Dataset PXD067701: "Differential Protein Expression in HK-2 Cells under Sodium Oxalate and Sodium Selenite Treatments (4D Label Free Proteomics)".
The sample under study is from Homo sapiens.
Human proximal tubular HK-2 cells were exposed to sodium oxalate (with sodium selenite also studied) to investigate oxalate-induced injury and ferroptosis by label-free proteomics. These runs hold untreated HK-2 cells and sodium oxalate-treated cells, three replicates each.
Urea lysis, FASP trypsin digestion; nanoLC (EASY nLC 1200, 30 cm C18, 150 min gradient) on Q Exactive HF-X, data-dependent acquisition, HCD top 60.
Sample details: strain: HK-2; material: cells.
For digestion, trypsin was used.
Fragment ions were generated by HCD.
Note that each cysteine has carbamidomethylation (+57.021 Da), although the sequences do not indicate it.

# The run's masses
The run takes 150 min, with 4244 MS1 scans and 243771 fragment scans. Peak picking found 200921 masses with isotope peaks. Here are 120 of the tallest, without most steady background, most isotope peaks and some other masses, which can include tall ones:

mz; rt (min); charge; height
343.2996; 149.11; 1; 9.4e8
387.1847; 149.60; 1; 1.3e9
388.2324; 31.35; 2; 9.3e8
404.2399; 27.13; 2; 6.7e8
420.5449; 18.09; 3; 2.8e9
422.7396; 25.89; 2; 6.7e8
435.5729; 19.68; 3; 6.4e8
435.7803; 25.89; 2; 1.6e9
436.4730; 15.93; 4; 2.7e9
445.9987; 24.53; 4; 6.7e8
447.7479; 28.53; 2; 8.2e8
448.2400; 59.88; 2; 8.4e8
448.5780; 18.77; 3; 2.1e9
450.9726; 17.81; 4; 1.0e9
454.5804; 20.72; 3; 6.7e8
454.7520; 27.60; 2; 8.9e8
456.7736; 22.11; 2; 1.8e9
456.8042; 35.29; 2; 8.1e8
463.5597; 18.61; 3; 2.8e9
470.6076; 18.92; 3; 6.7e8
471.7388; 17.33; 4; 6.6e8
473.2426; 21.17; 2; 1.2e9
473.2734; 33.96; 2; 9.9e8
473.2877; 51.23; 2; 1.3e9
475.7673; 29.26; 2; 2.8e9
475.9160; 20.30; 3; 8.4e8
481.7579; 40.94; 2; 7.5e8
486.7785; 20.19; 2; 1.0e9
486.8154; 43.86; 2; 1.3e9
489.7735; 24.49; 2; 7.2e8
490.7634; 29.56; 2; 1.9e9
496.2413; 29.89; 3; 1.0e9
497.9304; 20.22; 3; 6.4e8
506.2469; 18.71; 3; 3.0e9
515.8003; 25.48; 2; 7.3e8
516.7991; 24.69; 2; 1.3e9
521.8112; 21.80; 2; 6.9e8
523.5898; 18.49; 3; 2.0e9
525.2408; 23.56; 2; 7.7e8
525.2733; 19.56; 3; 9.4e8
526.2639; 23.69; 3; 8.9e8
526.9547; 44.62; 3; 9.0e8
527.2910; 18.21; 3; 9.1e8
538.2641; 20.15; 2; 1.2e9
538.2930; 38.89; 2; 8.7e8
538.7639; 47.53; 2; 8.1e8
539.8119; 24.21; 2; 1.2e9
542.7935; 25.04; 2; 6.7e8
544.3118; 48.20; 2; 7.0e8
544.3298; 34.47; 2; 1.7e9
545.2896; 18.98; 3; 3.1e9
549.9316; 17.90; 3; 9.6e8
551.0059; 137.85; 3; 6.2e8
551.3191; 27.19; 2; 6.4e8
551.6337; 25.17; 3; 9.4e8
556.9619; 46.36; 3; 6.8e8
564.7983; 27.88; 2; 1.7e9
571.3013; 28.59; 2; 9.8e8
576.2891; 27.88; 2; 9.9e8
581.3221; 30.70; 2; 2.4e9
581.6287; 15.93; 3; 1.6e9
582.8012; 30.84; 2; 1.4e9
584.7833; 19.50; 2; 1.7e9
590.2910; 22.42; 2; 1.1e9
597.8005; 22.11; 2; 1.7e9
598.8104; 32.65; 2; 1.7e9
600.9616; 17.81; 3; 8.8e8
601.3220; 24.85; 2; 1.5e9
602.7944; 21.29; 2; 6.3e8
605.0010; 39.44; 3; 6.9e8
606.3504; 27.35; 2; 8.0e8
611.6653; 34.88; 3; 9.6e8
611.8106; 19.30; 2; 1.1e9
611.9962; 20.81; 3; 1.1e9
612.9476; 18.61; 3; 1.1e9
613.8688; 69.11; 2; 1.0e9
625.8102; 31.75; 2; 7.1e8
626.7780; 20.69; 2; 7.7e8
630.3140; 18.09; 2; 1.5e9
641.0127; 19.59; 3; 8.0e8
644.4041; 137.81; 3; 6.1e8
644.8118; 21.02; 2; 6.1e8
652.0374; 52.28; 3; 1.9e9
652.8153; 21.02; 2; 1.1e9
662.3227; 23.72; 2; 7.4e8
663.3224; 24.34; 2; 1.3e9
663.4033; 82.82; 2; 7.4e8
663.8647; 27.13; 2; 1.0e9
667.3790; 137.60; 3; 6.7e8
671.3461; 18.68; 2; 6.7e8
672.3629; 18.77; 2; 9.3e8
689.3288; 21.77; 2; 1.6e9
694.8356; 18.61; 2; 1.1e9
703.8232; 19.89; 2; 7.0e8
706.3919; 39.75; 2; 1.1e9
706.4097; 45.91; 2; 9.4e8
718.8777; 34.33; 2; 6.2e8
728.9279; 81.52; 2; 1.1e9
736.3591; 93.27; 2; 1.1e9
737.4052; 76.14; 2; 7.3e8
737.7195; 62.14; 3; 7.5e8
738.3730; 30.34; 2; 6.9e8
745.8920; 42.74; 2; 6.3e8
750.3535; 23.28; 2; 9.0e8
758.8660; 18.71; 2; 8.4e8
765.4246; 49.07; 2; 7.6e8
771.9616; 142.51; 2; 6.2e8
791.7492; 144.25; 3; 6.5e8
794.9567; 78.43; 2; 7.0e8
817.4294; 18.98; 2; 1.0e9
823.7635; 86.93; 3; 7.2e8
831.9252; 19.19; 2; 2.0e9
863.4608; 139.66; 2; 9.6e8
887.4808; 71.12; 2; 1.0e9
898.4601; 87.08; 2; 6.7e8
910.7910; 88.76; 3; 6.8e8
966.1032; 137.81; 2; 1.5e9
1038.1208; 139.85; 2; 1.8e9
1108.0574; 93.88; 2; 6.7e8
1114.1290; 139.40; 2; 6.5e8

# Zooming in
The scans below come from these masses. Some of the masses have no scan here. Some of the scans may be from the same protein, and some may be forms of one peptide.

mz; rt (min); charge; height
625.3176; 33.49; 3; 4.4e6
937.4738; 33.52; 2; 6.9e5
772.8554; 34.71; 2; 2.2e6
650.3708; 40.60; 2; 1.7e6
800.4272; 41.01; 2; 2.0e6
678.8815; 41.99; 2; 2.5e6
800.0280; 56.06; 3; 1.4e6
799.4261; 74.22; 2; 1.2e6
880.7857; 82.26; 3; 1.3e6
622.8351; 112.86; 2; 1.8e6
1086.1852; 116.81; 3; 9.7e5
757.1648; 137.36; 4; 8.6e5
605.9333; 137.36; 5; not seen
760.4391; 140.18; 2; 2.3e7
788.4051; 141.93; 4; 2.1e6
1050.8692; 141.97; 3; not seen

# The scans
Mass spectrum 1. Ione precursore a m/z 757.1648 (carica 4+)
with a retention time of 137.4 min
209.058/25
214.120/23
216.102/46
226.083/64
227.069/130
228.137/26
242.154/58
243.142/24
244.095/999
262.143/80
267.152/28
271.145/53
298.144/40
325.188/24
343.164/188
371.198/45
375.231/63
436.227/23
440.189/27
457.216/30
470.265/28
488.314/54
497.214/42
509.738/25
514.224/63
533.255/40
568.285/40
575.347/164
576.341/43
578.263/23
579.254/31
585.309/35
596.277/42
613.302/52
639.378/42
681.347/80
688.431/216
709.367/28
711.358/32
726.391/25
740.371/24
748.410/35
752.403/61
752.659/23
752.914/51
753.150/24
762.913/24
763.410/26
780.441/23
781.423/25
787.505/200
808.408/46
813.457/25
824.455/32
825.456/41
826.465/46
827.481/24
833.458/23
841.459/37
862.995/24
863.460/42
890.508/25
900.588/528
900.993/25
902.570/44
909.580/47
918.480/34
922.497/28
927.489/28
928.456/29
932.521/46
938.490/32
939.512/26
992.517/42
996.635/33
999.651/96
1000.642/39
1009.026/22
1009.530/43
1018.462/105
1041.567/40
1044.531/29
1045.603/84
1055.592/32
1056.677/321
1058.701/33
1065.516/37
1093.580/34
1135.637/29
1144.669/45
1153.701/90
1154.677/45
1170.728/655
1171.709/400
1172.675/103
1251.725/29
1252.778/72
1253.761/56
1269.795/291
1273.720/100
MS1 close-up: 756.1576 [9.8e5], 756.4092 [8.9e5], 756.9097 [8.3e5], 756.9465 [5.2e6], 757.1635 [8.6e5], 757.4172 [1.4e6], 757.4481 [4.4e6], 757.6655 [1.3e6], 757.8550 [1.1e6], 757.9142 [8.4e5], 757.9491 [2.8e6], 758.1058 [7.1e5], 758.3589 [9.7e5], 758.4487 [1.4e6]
Fragment annotation: 752.914 parent-H2O(4+) 13C, 1009.530 y17(2+) 13C, 992.517 b9-NH3, 841.459 b7, 918.480 y16-H2O(2+), 824.455 b7-NH3, 711.358 b6-NH3, 1044.531 y18(2+), 927.489 y16(2+), 763.410 y13(2+) 13C, 762.913 y13(2+), 752.659 parent-H2O(4+), 1009.026 y17(2+)
Proposed sequence: QAFRPQLPAYESLVQEIHHYVTSIAK
Chance of being right: 60%

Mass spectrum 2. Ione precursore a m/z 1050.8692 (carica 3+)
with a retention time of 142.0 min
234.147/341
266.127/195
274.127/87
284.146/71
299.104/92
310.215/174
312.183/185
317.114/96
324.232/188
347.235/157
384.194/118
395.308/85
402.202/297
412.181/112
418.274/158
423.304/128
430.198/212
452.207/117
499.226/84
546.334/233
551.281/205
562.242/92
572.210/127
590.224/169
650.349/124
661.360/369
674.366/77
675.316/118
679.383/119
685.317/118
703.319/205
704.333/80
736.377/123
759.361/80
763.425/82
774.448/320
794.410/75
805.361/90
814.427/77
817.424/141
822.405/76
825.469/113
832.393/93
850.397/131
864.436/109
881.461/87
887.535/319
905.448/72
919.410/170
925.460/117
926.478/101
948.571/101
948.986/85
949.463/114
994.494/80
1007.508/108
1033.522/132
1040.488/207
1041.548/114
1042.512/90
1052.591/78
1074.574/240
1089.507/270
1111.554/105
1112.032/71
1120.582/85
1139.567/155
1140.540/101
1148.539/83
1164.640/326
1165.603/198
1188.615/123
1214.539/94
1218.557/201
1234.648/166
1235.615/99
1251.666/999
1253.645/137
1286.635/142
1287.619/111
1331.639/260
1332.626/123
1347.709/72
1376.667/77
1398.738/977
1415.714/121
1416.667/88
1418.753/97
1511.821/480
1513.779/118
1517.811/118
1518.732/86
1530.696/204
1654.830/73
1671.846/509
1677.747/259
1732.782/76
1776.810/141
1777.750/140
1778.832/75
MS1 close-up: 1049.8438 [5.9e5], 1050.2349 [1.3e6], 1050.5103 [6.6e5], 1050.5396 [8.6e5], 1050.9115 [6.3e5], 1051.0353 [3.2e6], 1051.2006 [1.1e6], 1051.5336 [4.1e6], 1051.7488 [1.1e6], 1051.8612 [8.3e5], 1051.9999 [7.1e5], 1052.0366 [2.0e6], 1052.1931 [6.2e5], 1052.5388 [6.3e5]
Fragment annotation: 1089.507 y9, 1331.639 y11, 551.281 b5, 1218.557 y10, 266.127 b3, 312.183 y2, 1234.648 b11, 817.424 b15(2+), 650.349 b6, 452.207 b4, 1007.508 b9, 1418.753 b13, 805.361 y6, 1120.582 b10, 763.425 b7, 759.361 y13(2+), 674.366 b12(2+), 1732.782 y15, 1347.709 b12
Proposed sequence: AGHWVVLDELNLASQSVLEGLNACFDHR
Chance of being right: 90%

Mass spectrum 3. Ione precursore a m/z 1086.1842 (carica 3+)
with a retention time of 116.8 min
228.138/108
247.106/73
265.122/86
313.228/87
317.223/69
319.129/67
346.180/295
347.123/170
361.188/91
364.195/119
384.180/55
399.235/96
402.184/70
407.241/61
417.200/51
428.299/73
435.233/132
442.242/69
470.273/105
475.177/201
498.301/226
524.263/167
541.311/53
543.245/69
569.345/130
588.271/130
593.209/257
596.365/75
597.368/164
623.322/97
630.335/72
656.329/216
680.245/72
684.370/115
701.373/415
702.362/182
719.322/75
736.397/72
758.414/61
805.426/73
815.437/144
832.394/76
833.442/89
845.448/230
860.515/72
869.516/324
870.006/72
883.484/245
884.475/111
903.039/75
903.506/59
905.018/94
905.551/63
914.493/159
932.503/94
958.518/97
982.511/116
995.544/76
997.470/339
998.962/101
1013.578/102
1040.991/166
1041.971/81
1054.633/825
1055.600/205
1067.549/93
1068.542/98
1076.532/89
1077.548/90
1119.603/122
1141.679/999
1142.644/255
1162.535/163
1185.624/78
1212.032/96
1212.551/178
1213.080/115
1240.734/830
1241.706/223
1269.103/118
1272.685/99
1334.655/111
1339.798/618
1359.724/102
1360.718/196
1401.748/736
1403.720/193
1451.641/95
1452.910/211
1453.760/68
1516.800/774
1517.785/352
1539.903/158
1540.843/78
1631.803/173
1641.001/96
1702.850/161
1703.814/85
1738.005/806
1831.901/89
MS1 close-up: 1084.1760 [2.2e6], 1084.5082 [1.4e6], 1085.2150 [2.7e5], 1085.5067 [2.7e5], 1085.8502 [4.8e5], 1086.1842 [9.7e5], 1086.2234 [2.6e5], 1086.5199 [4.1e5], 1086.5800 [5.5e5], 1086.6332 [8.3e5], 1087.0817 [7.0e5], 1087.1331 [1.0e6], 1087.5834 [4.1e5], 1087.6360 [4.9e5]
Fragment annotation: 1401.748 y12, 701.373 y12(2+), 997.470 y17(2+), 883.484 y7, 475.177 b3, 347.123 b2, 1040.991 y18(2+), 1162.535 y20(2+), 588.271 b4, 1119.603 y9, 623.322 y5, 361.188 y3, 832.394 b6, 736.397 y6, 442.242 y7(2+), 319.129 a2
Proposed sequence: WCQLMLVDQSPGCYDPGQHVFLVYGER via the M+2 peak
Chance of being right: 98%

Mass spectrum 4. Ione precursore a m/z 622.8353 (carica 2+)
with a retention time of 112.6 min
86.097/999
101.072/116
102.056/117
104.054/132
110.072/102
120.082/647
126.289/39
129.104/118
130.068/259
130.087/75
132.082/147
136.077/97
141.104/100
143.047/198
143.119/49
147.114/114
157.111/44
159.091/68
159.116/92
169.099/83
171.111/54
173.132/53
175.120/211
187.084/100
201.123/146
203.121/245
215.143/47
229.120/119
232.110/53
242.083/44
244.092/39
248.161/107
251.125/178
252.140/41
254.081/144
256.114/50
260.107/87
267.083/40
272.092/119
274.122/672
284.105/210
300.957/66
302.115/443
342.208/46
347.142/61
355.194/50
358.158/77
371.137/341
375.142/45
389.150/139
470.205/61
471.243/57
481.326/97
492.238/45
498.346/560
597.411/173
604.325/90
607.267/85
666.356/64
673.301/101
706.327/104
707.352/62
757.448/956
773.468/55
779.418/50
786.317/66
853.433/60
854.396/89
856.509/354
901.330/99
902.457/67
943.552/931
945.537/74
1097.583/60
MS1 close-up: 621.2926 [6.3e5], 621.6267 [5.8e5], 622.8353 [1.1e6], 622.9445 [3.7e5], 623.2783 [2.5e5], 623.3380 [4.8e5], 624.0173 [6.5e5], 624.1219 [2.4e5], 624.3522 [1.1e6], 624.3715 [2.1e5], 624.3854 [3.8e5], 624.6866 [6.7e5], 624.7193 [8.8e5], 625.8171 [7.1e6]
Fragment annotation: 86.097 imm L/I, 757.448 y6, 943.552 y8, 274.122 a2, 498.346 y4, 302.115 b2, 856.509 y7, 371.137 b3-H2O, 175.120 y1, 284.105 b2-H2O, 597.411 y5, 389.150 b3, 481.326 y4-NH3, 260.107 int(VC), 159.091 imm W, 470.205 b4-H2O, 347.142 int(SVC), 157.111 y1-H2O
Proposed sequence: DWSVCVPLLR
Chance of being right: 99%

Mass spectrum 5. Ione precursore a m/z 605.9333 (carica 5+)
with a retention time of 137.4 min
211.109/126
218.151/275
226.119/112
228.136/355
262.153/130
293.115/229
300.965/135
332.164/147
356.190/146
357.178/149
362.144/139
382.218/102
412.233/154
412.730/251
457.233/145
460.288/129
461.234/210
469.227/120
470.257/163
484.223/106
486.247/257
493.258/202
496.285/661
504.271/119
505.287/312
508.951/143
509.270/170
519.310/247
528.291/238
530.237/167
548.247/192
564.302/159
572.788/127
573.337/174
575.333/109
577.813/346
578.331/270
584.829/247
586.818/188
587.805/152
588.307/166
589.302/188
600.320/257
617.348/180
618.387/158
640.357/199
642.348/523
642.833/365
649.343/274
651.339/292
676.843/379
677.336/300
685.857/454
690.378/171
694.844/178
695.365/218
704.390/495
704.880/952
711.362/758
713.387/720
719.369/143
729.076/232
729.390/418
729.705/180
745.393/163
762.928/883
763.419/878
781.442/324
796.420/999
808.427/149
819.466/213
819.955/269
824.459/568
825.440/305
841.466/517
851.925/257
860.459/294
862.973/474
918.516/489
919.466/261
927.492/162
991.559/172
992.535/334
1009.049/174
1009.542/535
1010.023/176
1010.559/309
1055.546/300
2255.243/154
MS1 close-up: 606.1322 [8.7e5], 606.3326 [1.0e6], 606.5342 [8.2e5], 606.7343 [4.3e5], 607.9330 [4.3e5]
Fragment annotation: 711.362 b6-NH3, 713.387 y12(2+), 496.285 b9-H2O(2+), 1009.542 b9, 841.466 b7, 918.516 y8, 862.973 y15(2+), 685.857 b12-H2O(2+), 642.833 b11-NH3(2+), 228.136 int(VQ), 577.813 b10-H2O(2+), 992.535 b9-NH3, 781.442 y7, 505.287 b9(2+), 1055.546 y9, 651.339 b11(2+), 218.151 y2, 649.343 y11(2+), 486.247 b4-NH3, 600.320 b5, 412.730 b7-NH3(2+), 519.310 y5, 584.829 y10(2+), 528.291 y9(2+), 293.115 int(YE), 819.466 y14(2+), 586.818 b10(2+), 694.844 b12(2+), 991.559 b9-H2O, 927.492 y16(2+), 618.387 y6, 412.233 b7-H2O(2+), 357.178 int(VQE), 332.164 int(PAY), 508.951 y13(3+), 226.119 int(PQ), 382.218 y7-H2O(2+)
Proposed sequence: QAFRPQLPAYESLVQEIHHYVTSIAK
Chance of being right: 99%

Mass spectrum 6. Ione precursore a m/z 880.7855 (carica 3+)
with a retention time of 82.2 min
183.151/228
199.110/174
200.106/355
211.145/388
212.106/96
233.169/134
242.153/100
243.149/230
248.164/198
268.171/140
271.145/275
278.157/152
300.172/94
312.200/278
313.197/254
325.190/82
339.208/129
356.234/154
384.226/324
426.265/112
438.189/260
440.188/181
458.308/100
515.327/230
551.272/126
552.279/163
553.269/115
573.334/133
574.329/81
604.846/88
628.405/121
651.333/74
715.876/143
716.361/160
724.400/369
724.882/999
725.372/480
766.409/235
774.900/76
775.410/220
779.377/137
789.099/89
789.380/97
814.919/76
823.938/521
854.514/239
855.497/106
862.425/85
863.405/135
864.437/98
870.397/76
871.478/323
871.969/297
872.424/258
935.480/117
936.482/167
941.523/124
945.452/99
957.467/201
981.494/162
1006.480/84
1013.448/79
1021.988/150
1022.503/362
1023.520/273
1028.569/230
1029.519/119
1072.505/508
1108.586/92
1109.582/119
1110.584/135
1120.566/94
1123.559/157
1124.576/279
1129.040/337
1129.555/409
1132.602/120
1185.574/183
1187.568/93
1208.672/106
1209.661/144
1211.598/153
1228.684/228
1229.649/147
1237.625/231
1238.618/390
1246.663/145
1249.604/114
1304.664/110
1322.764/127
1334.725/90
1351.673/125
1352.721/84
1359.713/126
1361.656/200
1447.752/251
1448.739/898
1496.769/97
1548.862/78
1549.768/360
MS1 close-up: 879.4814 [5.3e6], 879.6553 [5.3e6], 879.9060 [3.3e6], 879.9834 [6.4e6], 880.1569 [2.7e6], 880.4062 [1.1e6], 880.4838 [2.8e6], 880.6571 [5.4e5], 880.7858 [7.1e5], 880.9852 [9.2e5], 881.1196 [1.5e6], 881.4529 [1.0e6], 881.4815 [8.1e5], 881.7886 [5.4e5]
Fragment annotation: 1072.505 y20(2+), 1238.618 b25-H2O(2+), 200.106 b3, 1129.040 y21(2+), 384.226 b5, 271.145 b4, 854.514 y8, 766.409 b9-H2O, 1028.569 y10, 515.327 y5, 1228.684 y12, 957.467 y18(2+), 248.164 y2, 1185.574 y22(2+), 1021.988 y19(2+), 1359.713 y13, 941.523 y9, 628.405 y6, 1249.604 y24(2+), 242.153 int(GAL), 864.437 y16(2+), 1496.769 y14, 1013.448 y19-NH3(2+)
Proposed sequence: AAGALLTEGEACHMSLSSPELGPLTK
Chance of being right: 99%

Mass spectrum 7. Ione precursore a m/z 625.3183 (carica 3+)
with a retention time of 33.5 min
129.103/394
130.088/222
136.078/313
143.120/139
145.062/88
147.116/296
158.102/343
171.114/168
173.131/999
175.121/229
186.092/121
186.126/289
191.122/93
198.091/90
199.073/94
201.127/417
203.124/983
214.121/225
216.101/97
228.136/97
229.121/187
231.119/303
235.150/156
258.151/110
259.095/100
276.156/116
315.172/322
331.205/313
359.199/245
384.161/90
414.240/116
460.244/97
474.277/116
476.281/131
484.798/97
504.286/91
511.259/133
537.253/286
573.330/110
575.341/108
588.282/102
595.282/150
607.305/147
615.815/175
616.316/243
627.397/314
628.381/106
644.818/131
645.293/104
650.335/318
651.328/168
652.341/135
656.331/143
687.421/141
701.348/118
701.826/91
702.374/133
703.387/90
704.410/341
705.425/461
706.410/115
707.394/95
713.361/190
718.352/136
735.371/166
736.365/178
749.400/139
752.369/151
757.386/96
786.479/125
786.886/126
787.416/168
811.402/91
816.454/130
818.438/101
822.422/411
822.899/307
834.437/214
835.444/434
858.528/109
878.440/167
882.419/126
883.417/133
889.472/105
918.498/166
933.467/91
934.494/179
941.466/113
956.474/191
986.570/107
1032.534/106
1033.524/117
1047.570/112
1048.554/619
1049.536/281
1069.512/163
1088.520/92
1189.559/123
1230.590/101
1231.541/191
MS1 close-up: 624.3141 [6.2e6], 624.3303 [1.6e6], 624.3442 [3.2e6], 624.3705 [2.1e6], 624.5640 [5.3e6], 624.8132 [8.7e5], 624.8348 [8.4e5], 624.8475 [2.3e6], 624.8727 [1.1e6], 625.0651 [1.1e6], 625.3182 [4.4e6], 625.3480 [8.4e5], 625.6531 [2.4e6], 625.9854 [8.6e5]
Fragment annotation: 203.124 a2, 129.103 y1-H2O, 231.119 b2, 130.088 y1-NH3, 956.474 y8, 713.361 y12(2+), 656.331 y11(2+), 476.281 y4, 786.886 y13(2+), 276.156 y2, 575.341 y5
Proposed sequence: MVAFNNQIDHEVTVEK
Chance of being right: 90%

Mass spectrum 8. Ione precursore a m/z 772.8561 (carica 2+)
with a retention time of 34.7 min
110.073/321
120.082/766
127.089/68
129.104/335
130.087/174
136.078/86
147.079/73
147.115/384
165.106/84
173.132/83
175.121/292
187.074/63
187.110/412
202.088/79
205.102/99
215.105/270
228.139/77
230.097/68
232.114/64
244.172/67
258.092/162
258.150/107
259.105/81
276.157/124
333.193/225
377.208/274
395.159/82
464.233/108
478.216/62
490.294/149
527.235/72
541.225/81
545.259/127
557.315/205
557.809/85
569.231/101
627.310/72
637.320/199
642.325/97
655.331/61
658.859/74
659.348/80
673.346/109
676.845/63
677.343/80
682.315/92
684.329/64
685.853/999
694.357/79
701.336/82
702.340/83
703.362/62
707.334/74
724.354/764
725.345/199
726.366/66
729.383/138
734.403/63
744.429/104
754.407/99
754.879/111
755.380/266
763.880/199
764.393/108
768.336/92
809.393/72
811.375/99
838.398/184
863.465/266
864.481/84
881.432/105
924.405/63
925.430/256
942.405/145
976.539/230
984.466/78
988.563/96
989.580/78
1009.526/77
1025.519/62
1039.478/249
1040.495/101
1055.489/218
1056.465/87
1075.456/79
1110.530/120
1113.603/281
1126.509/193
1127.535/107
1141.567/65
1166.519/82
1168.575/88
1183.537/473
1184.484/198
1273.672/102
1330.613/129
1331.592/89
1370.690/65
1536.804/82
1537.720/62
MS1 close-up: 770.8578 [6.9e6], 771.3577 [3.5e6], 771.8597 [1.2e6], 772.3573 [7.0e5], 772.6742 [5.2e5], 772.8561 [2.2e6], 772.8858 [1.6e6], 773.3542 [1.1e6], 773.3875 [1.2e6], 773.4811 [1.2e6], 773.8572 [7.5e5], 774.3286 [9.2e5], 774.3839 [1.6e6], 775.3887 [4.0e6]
Fragment annotation: 120.082 imm F, 724.354 y6, 1183.537 y11, 187.110 a2, 175.121 y1, 215.105 b2, 925.430 y8, 1039.478 y9, 333.193 y3, 1126.509 y10, 838.398 y7, 1330.613 y12, 464.233 y4, 136.078 imm Y, 1166.519 y11-NH3, 259.105 int(GSN), 707.334 y6-NH3
Proposed sequence: DVFGSNSNPYMGTR
Chance of being right: 99%

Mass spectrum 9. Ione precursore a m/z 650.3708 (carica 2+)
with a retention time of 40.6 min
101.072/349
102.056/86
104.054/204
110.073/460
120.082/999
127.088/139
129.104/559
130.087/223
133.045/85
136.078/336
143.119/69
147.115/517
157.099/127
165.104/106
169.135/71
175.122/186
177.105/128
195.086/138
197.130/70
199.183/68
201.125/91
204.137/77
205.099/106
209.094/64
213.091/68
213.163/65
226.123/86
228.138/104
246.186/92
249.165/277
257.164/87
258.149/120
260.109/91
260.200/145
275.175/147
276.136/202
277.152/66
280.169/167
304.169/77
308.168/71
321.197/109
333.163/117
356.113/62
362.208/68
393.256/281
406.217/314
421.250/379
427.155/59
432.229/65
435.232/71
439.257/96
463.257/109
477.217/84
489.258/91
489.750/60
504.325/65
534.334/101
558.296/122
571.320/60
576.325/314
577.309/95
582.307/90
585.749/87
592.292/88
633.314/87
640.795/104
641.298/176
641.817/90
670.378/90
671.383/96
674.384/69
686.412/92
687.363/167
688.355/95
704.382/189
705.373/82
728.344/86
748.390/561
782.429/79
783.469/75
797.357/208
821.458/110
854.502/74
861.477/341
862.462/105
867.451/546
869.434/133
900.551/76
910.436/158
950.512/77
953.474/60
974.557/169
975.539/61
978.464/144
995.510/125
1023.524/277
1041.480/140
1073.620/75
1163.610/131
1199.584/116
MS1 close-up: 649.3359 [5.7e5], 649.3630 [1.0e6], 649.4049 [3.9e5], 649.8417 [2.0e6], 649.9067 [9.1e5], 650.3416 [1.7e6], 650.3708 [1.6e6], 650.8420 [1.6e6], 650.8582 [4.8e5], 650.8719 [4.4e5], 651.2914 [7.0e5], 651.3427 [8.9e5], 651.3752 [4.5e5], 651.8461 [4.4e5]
Fragment annotation: 748.390 y8, 129.104 y1-H2O, 147.115 y1, 421.250 b4-H2O, 861.477 y9, 130.087 y1-NH3, 974.557 y10, 463.257 y5, 534.334 b5-H2O, 439.257 b4, 592.292 y6, 102.056 a1, 204.137 y2, 1073.620 y11, 308.168 b3-H2O, 362.208 y4, 209.094 b2-H2O
Proposed sequence: EPVLLVGETGTGK
Chance of being right: 99%

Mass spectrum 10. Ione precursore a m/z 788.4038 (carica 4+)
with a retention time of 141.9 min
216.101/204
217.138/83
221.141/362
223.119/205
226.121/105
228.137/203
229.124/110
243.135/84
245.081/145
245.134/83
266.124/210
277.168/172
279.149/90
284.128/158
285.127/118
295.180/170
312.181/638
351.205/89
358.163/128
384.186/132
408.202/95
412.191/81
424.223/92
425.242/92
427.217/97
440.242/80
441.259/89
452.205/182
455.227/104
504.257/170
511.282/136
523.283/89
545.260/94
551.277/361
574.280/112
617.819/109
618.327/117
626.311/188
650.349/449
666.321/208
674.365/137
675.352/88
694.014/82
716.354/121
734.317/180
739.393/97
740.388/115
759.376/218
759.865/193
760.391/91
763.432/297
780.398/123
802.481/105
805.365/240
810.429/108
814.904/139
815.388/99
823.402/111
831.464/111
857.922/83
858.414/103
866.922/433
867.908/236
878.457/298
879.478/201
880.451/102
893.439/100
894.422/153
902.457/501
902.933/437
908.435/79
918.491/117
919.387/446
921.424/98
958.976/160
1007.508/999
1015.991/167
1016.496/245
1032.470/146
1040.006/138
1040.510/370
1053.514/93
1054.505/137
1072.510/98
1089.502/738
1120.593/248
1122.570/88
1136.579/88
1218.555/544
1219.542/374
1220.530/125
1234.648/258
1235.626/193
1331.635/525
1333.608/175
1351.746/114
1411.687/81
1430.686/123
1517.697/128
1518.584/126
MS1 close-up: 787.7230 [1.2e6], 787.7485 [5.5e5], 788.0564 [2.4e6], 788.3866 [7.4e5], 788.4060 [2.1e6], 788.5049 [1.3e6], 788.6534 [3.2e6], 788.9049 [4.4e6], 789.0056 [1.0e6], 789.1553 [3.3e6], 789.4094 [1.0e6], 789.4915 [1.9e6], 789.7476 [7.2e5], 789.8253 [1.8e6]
Same neutral mass as scan 2, at another charge and at about the same time. Recurring here: that scan's b11, b12(2+), y2, y6, y9, y10, y11 and y13(2+).
Fragment annotation: 1007.508 b9, 1089.502 y9, 312.181 y2, 1218.555 y10, 1331.635 y11, 650.349 b6, 919.387 y7, 866.922 y15(2+), 551.277 b5, 878.457 b8, 763.432 b7, 1234.648 b11, 1120.593 b10, 1016.496 y18(2+) 13C, 805.365 y6, 759.376 y13(2+), 266.124 b3, 666.321 y11(2+), 216.101 int(SQ), 228.137 int(LN), 452.205 b4, 734.317 y5, 504.257 b9(2+), 1015.991 y18(2+), 958.976 y17(2+), 1032.470 y8, 245.081 int(DE), 674.365 b12(2+), 358.163 int(LDE), 1430.686 y12, 574.280 y4, 823.402 y14(2+), 617.819 b11(2+), 858.414 y15-NH3(2+), 893.439 y16-H2O(2+), 427.217 y3, 545.260 y9(2+), 523.283 a5, 243.135 int(EL), 857.922 y15-H2O(2+), 1411.687 b26-NH3(2+)
Proposed sequence: AGHWVVLDELNLASQSVLEGLNACFDHR
Chance of being right: 99%

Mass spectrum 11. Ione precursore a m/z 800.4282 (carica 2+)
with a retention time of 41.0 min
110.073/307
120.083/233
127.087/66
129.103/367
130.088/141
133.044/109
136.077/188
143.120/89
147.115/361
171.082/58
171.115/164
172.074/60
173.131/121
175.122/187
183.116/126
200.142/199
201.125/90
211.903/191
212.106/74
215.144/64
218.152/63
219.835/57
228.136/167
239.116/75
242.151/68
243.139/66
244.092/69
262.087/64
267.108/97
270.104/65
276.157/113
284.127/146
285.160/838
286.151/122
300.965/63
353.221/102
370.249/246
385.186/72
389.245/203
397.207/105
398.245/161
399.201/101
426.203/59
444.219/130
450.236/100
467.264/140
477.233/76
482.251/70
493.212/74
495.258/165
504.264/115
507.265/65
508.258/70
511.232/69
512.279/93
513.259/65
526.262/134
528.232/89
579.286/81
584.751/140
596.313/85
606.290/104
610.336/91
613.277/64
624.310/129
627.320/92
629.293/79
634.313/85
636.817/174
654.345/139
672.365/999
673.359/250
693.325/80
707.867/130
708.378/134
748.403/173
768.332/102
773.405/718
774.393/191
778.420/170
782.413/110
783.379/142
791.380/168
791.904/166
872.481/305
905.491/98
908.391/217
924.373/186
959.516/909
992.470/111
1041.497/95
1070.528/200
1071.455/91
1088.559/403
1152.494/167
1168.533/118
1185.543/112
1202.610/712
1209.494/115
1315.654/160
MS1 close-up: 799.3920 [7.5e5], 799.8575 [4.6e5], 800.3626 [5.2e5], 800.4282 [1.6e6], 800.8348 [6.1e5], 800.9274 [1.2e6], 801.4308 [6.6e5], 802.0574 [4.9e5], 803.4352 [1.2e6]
Fragment annotation: 672.365 y6, 959.516 y9, 285.160 b3, 773.405 y7, 1202.610 y11, 1088.559 y10, 129.103 y1-H2O, 147.115 y1, 872.481 y8, 370.249 a4, 389.245 y3, 200.142 int(NL-CO), 228.136 int(NL), 791.904 parent-NH3(2+), 495.258 b5-NH3, 171.115 b2, 398.245 b4, 284.127 int(PAD), 130.088 y1-NH3, 654.345 y6-H2O, 624.310 b6-NH3, 183.116 int(VT-H2O), 173.131 int(VT-CO), 504.264 y4, 276.157 y2, 399.201 int(GNLN), 512.279 b5, 201.125 int(VT), 143.120 a2, 172.074 int(GN)
Proposed sequence: IGNLNESVTPADLEK
Chance of being right: 99%

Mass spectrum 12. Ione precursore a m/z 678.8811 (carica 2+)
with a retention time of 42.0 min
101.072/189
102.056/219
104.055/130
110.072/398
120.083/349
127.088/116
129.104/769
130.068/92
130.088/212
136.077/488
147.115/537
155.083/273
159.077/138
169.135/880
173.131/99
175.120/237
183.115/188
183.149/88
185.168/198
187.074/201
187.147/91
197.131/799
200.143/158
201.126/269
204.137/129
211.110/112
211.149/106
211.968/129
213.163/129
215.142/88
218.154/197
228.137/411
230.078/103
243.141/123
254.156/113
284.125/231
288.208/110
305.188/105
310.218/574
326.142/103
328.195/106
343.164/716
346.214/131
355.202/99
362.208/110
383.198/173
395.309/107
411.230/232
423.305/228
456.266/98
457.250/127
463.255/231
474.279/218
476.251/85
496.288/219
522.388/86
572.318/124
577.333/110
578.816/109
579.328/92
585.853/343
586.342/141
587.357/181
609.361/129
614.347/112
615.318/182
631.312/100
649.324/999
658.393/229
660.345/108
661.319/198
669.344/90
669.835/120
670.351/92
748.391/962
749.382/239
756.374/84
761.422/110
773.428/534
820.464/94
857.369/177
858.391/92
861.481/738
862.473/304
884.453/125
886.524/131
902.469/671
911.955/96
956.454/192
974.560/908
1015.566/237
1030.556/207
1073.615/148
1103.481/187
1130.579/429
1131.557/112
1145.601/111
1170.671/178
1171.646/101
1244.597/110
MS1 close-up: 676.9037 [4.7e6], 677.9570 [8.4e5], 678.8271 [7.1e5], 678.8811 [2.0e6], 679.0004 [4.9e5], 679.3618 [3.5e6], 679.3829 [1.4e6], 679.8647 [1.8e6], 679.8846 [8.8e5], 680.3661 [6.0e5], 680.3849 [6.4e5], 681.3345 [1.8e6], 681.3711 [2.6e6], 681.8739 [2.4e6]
Against scan 9, the neutral mass is about 57.02 Da heavier. The peaks in common include scan 9's y1, y2, y4, y5, y8, y9, y10 and y11. Moved by the same mass: scan 9's b4 to 496.288 (b5 here), y6 to 649.324 (y7 here).
Fragment annotation: 649.324 y7, 748.391 y8, 974.560 y10, 129.104 y1-H2O, 861.481 y9, 310.218 int(PVL), 147.115 y1, 585.853 y12(2+), 284.125 b3, 463.255 y5, 102.056 imm E, 496.288 b5, 130.088 y1-NH3, 187.074 b2, 1170.671 y12, 383.198 b4, 1073.615 y11, 159.077 a2, 609.361 b6, 204.137 y2, 577.333 y12-NH3(2+), 362.208 y4, 305.188 y3, 631.312 y7-H2O, 355.202 a4
Proposed sequence: GEPVLLVGETGTGK
Chance of being right: 99%
Likely interfering peptide: LNDLEDALQQAK [z=2] - 218.154 y2, 228.137 b2, 343.164 b3, 346.214 y3, 587.357 y5, 658.393 y6, 773.428 y7, 902.469 y8, 1130.579 y10

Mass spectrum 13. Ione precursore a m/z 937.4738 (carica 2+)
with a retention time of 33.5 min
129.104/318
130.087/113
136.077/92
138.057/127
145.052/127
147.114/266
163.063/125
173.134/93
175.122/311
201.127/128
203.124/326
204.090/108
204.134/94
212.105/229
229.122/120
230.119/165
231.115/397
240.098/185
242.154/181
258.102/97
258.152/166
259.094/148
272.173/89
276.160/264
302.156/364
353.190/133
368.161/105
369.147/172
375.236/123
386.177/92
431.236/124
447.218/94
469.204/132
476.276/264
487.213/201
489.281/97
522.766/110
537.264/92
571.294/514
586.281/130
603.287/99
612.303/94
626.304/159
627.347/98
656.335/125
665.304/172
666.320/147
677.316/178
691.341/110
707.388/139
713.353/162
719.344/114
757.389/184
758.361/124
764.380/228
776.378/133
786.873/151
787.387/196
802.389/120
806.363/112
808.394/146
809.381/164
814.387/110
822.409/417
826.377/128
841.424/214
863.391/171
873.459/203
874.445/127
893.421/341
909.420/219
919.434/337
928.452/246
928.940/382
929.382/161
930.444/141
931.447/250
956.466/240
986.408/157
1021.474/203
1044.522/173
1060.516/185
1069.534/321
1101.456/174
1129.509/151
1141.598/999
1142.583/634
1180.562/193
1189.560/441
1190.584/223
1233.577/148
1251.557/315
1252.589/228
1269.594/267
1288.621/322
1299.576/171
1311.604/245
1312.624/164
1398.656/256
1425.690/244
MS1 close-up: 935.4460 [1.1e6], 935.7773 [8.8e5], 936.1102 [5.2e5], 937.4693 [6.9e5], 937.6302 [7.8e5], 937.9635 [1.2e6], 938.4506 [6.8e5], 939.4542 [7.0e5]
The same neutral mass as scan 7, in a different charge state and at about the same time. The peaks in common include scan 7's b2, y2, y4, y8, y11(2+), y12(2+) and y13(2+).
Fragment annotation: 822.409 y14(2+), 231.115 b2, 928.940 parent-NH3(2+), 302.156 b3, 203.124 a2, 1069.534 y9, 129.104 y1-H2O, 147.114 y1, 476.276 y4, 276.160 y2, 1398.656 b12, 928.452 parent-H2O(2+), 1425.690 y12, 956.466 y8, 1180.562 y10-NH3, 677.316 b6, 1299.576 b11, 713.353 y12(2+), 786.873 y13(2+), 656.335 y11(2+), 130.087 y1-NH3
Proposed sequence: MVAFNNQIDHEVTVEK
Chance of being right: 99%

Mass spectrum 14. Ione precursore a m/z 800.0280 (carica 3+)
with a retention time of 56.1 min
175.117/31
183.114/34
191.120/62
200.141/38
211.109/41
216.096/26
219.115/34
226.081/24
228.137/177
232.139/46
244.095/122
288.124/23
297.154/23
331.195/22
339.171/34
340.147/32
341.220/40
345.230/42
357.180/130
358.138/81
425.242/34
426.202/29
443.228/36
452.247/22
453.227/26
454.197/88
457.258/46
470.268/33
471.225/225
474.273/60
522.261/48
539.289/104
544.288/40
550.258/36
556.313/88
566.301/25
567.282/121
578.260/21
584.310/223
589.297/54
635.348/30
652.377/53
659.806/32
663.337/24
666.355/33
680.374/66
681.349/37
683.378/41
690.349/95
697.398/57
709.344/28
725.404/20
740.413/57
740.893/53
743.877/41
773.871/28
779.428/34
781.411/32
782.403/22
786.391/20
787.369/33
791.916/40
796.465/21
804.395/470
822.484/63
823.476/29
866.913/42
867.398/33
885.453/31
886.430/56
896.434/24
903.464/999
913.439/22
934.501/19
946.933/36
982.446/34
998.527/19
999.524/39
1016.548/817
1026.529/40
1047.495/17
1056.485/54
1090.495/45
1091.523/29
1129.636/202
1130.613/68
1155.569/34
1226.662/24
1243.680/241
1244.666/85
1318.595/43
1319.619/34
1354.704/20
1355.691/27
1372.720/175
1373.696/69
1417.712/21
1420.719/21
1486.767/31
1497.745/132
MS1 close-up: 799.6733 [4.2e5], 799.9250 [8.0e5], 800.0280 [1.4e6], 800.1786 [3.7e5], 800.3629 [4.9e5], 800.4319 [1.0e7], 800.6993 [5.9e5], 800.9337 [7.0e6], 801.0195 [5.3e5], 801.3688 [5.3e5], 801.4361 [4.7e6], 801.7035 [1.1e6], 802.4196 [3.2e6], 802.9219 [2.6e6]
Fragment annotation: 191.120 a2, 1056.485 y9, 457.258 y4, 1090.495 y18(2+), 1318.595 y11, 866.913 y14(2+), 544.288 y5, 681.349 y6, 946.933 y15(2+), 219.115 b2, 982.446 y16(2+), 659.806 y11(2+), 175.117 y1, 773.871 y13(2+), 709.344 y12(2+), 663.337 y6-H2O, 896.434 y8, 578.260 y10(2+)
Proposed sequence: AFSEACWEVYVCSQHSPANR
Chance of being right: 90%

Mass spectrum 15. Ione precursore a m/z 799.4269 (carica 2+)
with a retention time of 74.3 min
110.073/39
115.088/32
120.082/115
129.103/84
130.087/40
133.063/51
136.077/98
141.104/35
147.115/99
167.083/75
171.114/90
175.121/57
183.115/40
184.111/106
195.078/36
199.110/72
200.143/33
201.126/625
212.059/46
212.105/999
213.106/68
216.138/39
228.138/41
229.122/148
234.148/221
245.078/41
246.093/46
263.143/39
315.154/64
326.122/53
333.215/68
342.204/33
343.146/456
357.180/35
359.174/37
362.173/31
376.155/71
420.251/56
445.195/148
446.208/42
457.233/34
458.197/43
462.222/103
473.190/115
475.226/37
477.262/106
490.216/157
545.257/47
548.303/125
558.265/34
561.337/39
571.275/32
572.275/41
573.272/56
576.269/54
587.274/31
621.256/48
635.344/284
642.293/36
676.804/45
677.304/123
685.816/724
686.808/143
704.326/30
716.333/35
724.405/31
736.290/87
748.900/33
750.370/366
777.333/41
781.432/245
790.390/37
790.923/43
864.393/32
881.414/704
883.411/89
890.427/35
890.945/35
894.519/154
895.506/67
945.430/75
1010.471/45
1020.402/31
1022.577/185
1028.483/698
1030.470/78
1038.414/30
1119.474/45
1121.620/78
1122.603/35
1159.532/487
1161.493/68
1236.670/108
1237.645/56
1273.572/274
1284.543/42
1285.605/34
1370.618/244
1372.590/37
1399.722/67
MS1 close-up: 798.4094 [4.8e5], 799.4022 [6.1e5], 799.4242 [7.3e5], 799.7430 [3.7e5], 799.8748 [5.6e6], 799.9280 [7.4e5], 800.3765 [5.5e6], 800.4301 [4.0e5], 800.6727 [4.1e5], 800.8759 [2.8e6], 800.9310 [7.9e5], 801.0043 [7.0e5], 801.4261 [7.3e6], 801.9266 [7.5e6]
Fragment annotation: 781.432 y7, 1022.577 y9, 894.519 y8, 1236.670 y11, 136.077 imm Y, 171.114 a2, 1121.620 y10, 199.110 b2, 1399.722 y12, 175.121 y1, 576.269 b5, 790.923 parent-NH3(2+), 561.337 y5, 558.265 b5-H2O, 748.900 y13(2+), 362.173 b3, 724.405 y6, 704.326 b6
Proposed sequence: TPYDVQLGYSVLSR
Chance of being right: 90%

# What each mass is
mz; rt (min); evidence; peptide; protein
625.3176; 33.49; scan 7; MVAFNNQIDHEVTVEK; MDN1
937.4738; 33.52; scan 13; MVAFNNQIDHEVTVEK; MDN1
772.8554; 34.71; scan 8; DVFGSNSNPYMGTR; MDN1
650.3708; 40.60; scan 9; EPVLLVGETGTGK; MDN1
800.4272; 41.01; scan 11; IGNLNESVTPADLEK; IGF2BP1
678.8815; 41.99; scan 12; GEPVLLVGETGTGK; MDN1
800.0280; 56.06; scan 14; AFSEACWEVYVCSQHSPANR; MDN1
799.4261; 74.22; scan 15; TPYDVQLGYSVLSR; MDN1
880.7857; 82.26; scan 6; AAGALLTEGEACHMSLSSPELGPLTK; AKAP13
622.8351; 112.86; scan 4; DWSVCVPLLR; MDN1
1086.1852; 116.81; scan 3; WCQLMLVDQSPGCYDPGQHVFLVYGER via the M+2 peak; MDN1
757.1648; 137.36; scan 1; QAFRPQLPAYESLVQEIHHYVTSIAK (uncertain); MDN1, if the peptide is right
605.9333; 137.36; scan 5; QAFRPQLPAYESLVQEIHHYVTSIAK; MDN1
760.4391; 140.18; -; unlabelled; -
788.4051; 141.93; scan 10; AGHWVVLDELNLASQSVLEGLNACFDHR; MDN1
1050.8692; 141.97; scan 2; AGHWVVLDELNLASQSVLEGLNACFDHR; MDN1

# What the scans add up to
- Scans 2, 3, 4, 5, 7, 8, 9, 10, 12, 13, 14 and 15: 10 peptides of Midasin (MDN1, Q9NU22). These scans cover residues 168-177, 670-683, 1816-1843, 1920-1935, 1954-1980, 1996-2009, 2014-2027, 2386-2405 and 3314-3339 of its 5596 residues. Scan 1 may belong here too.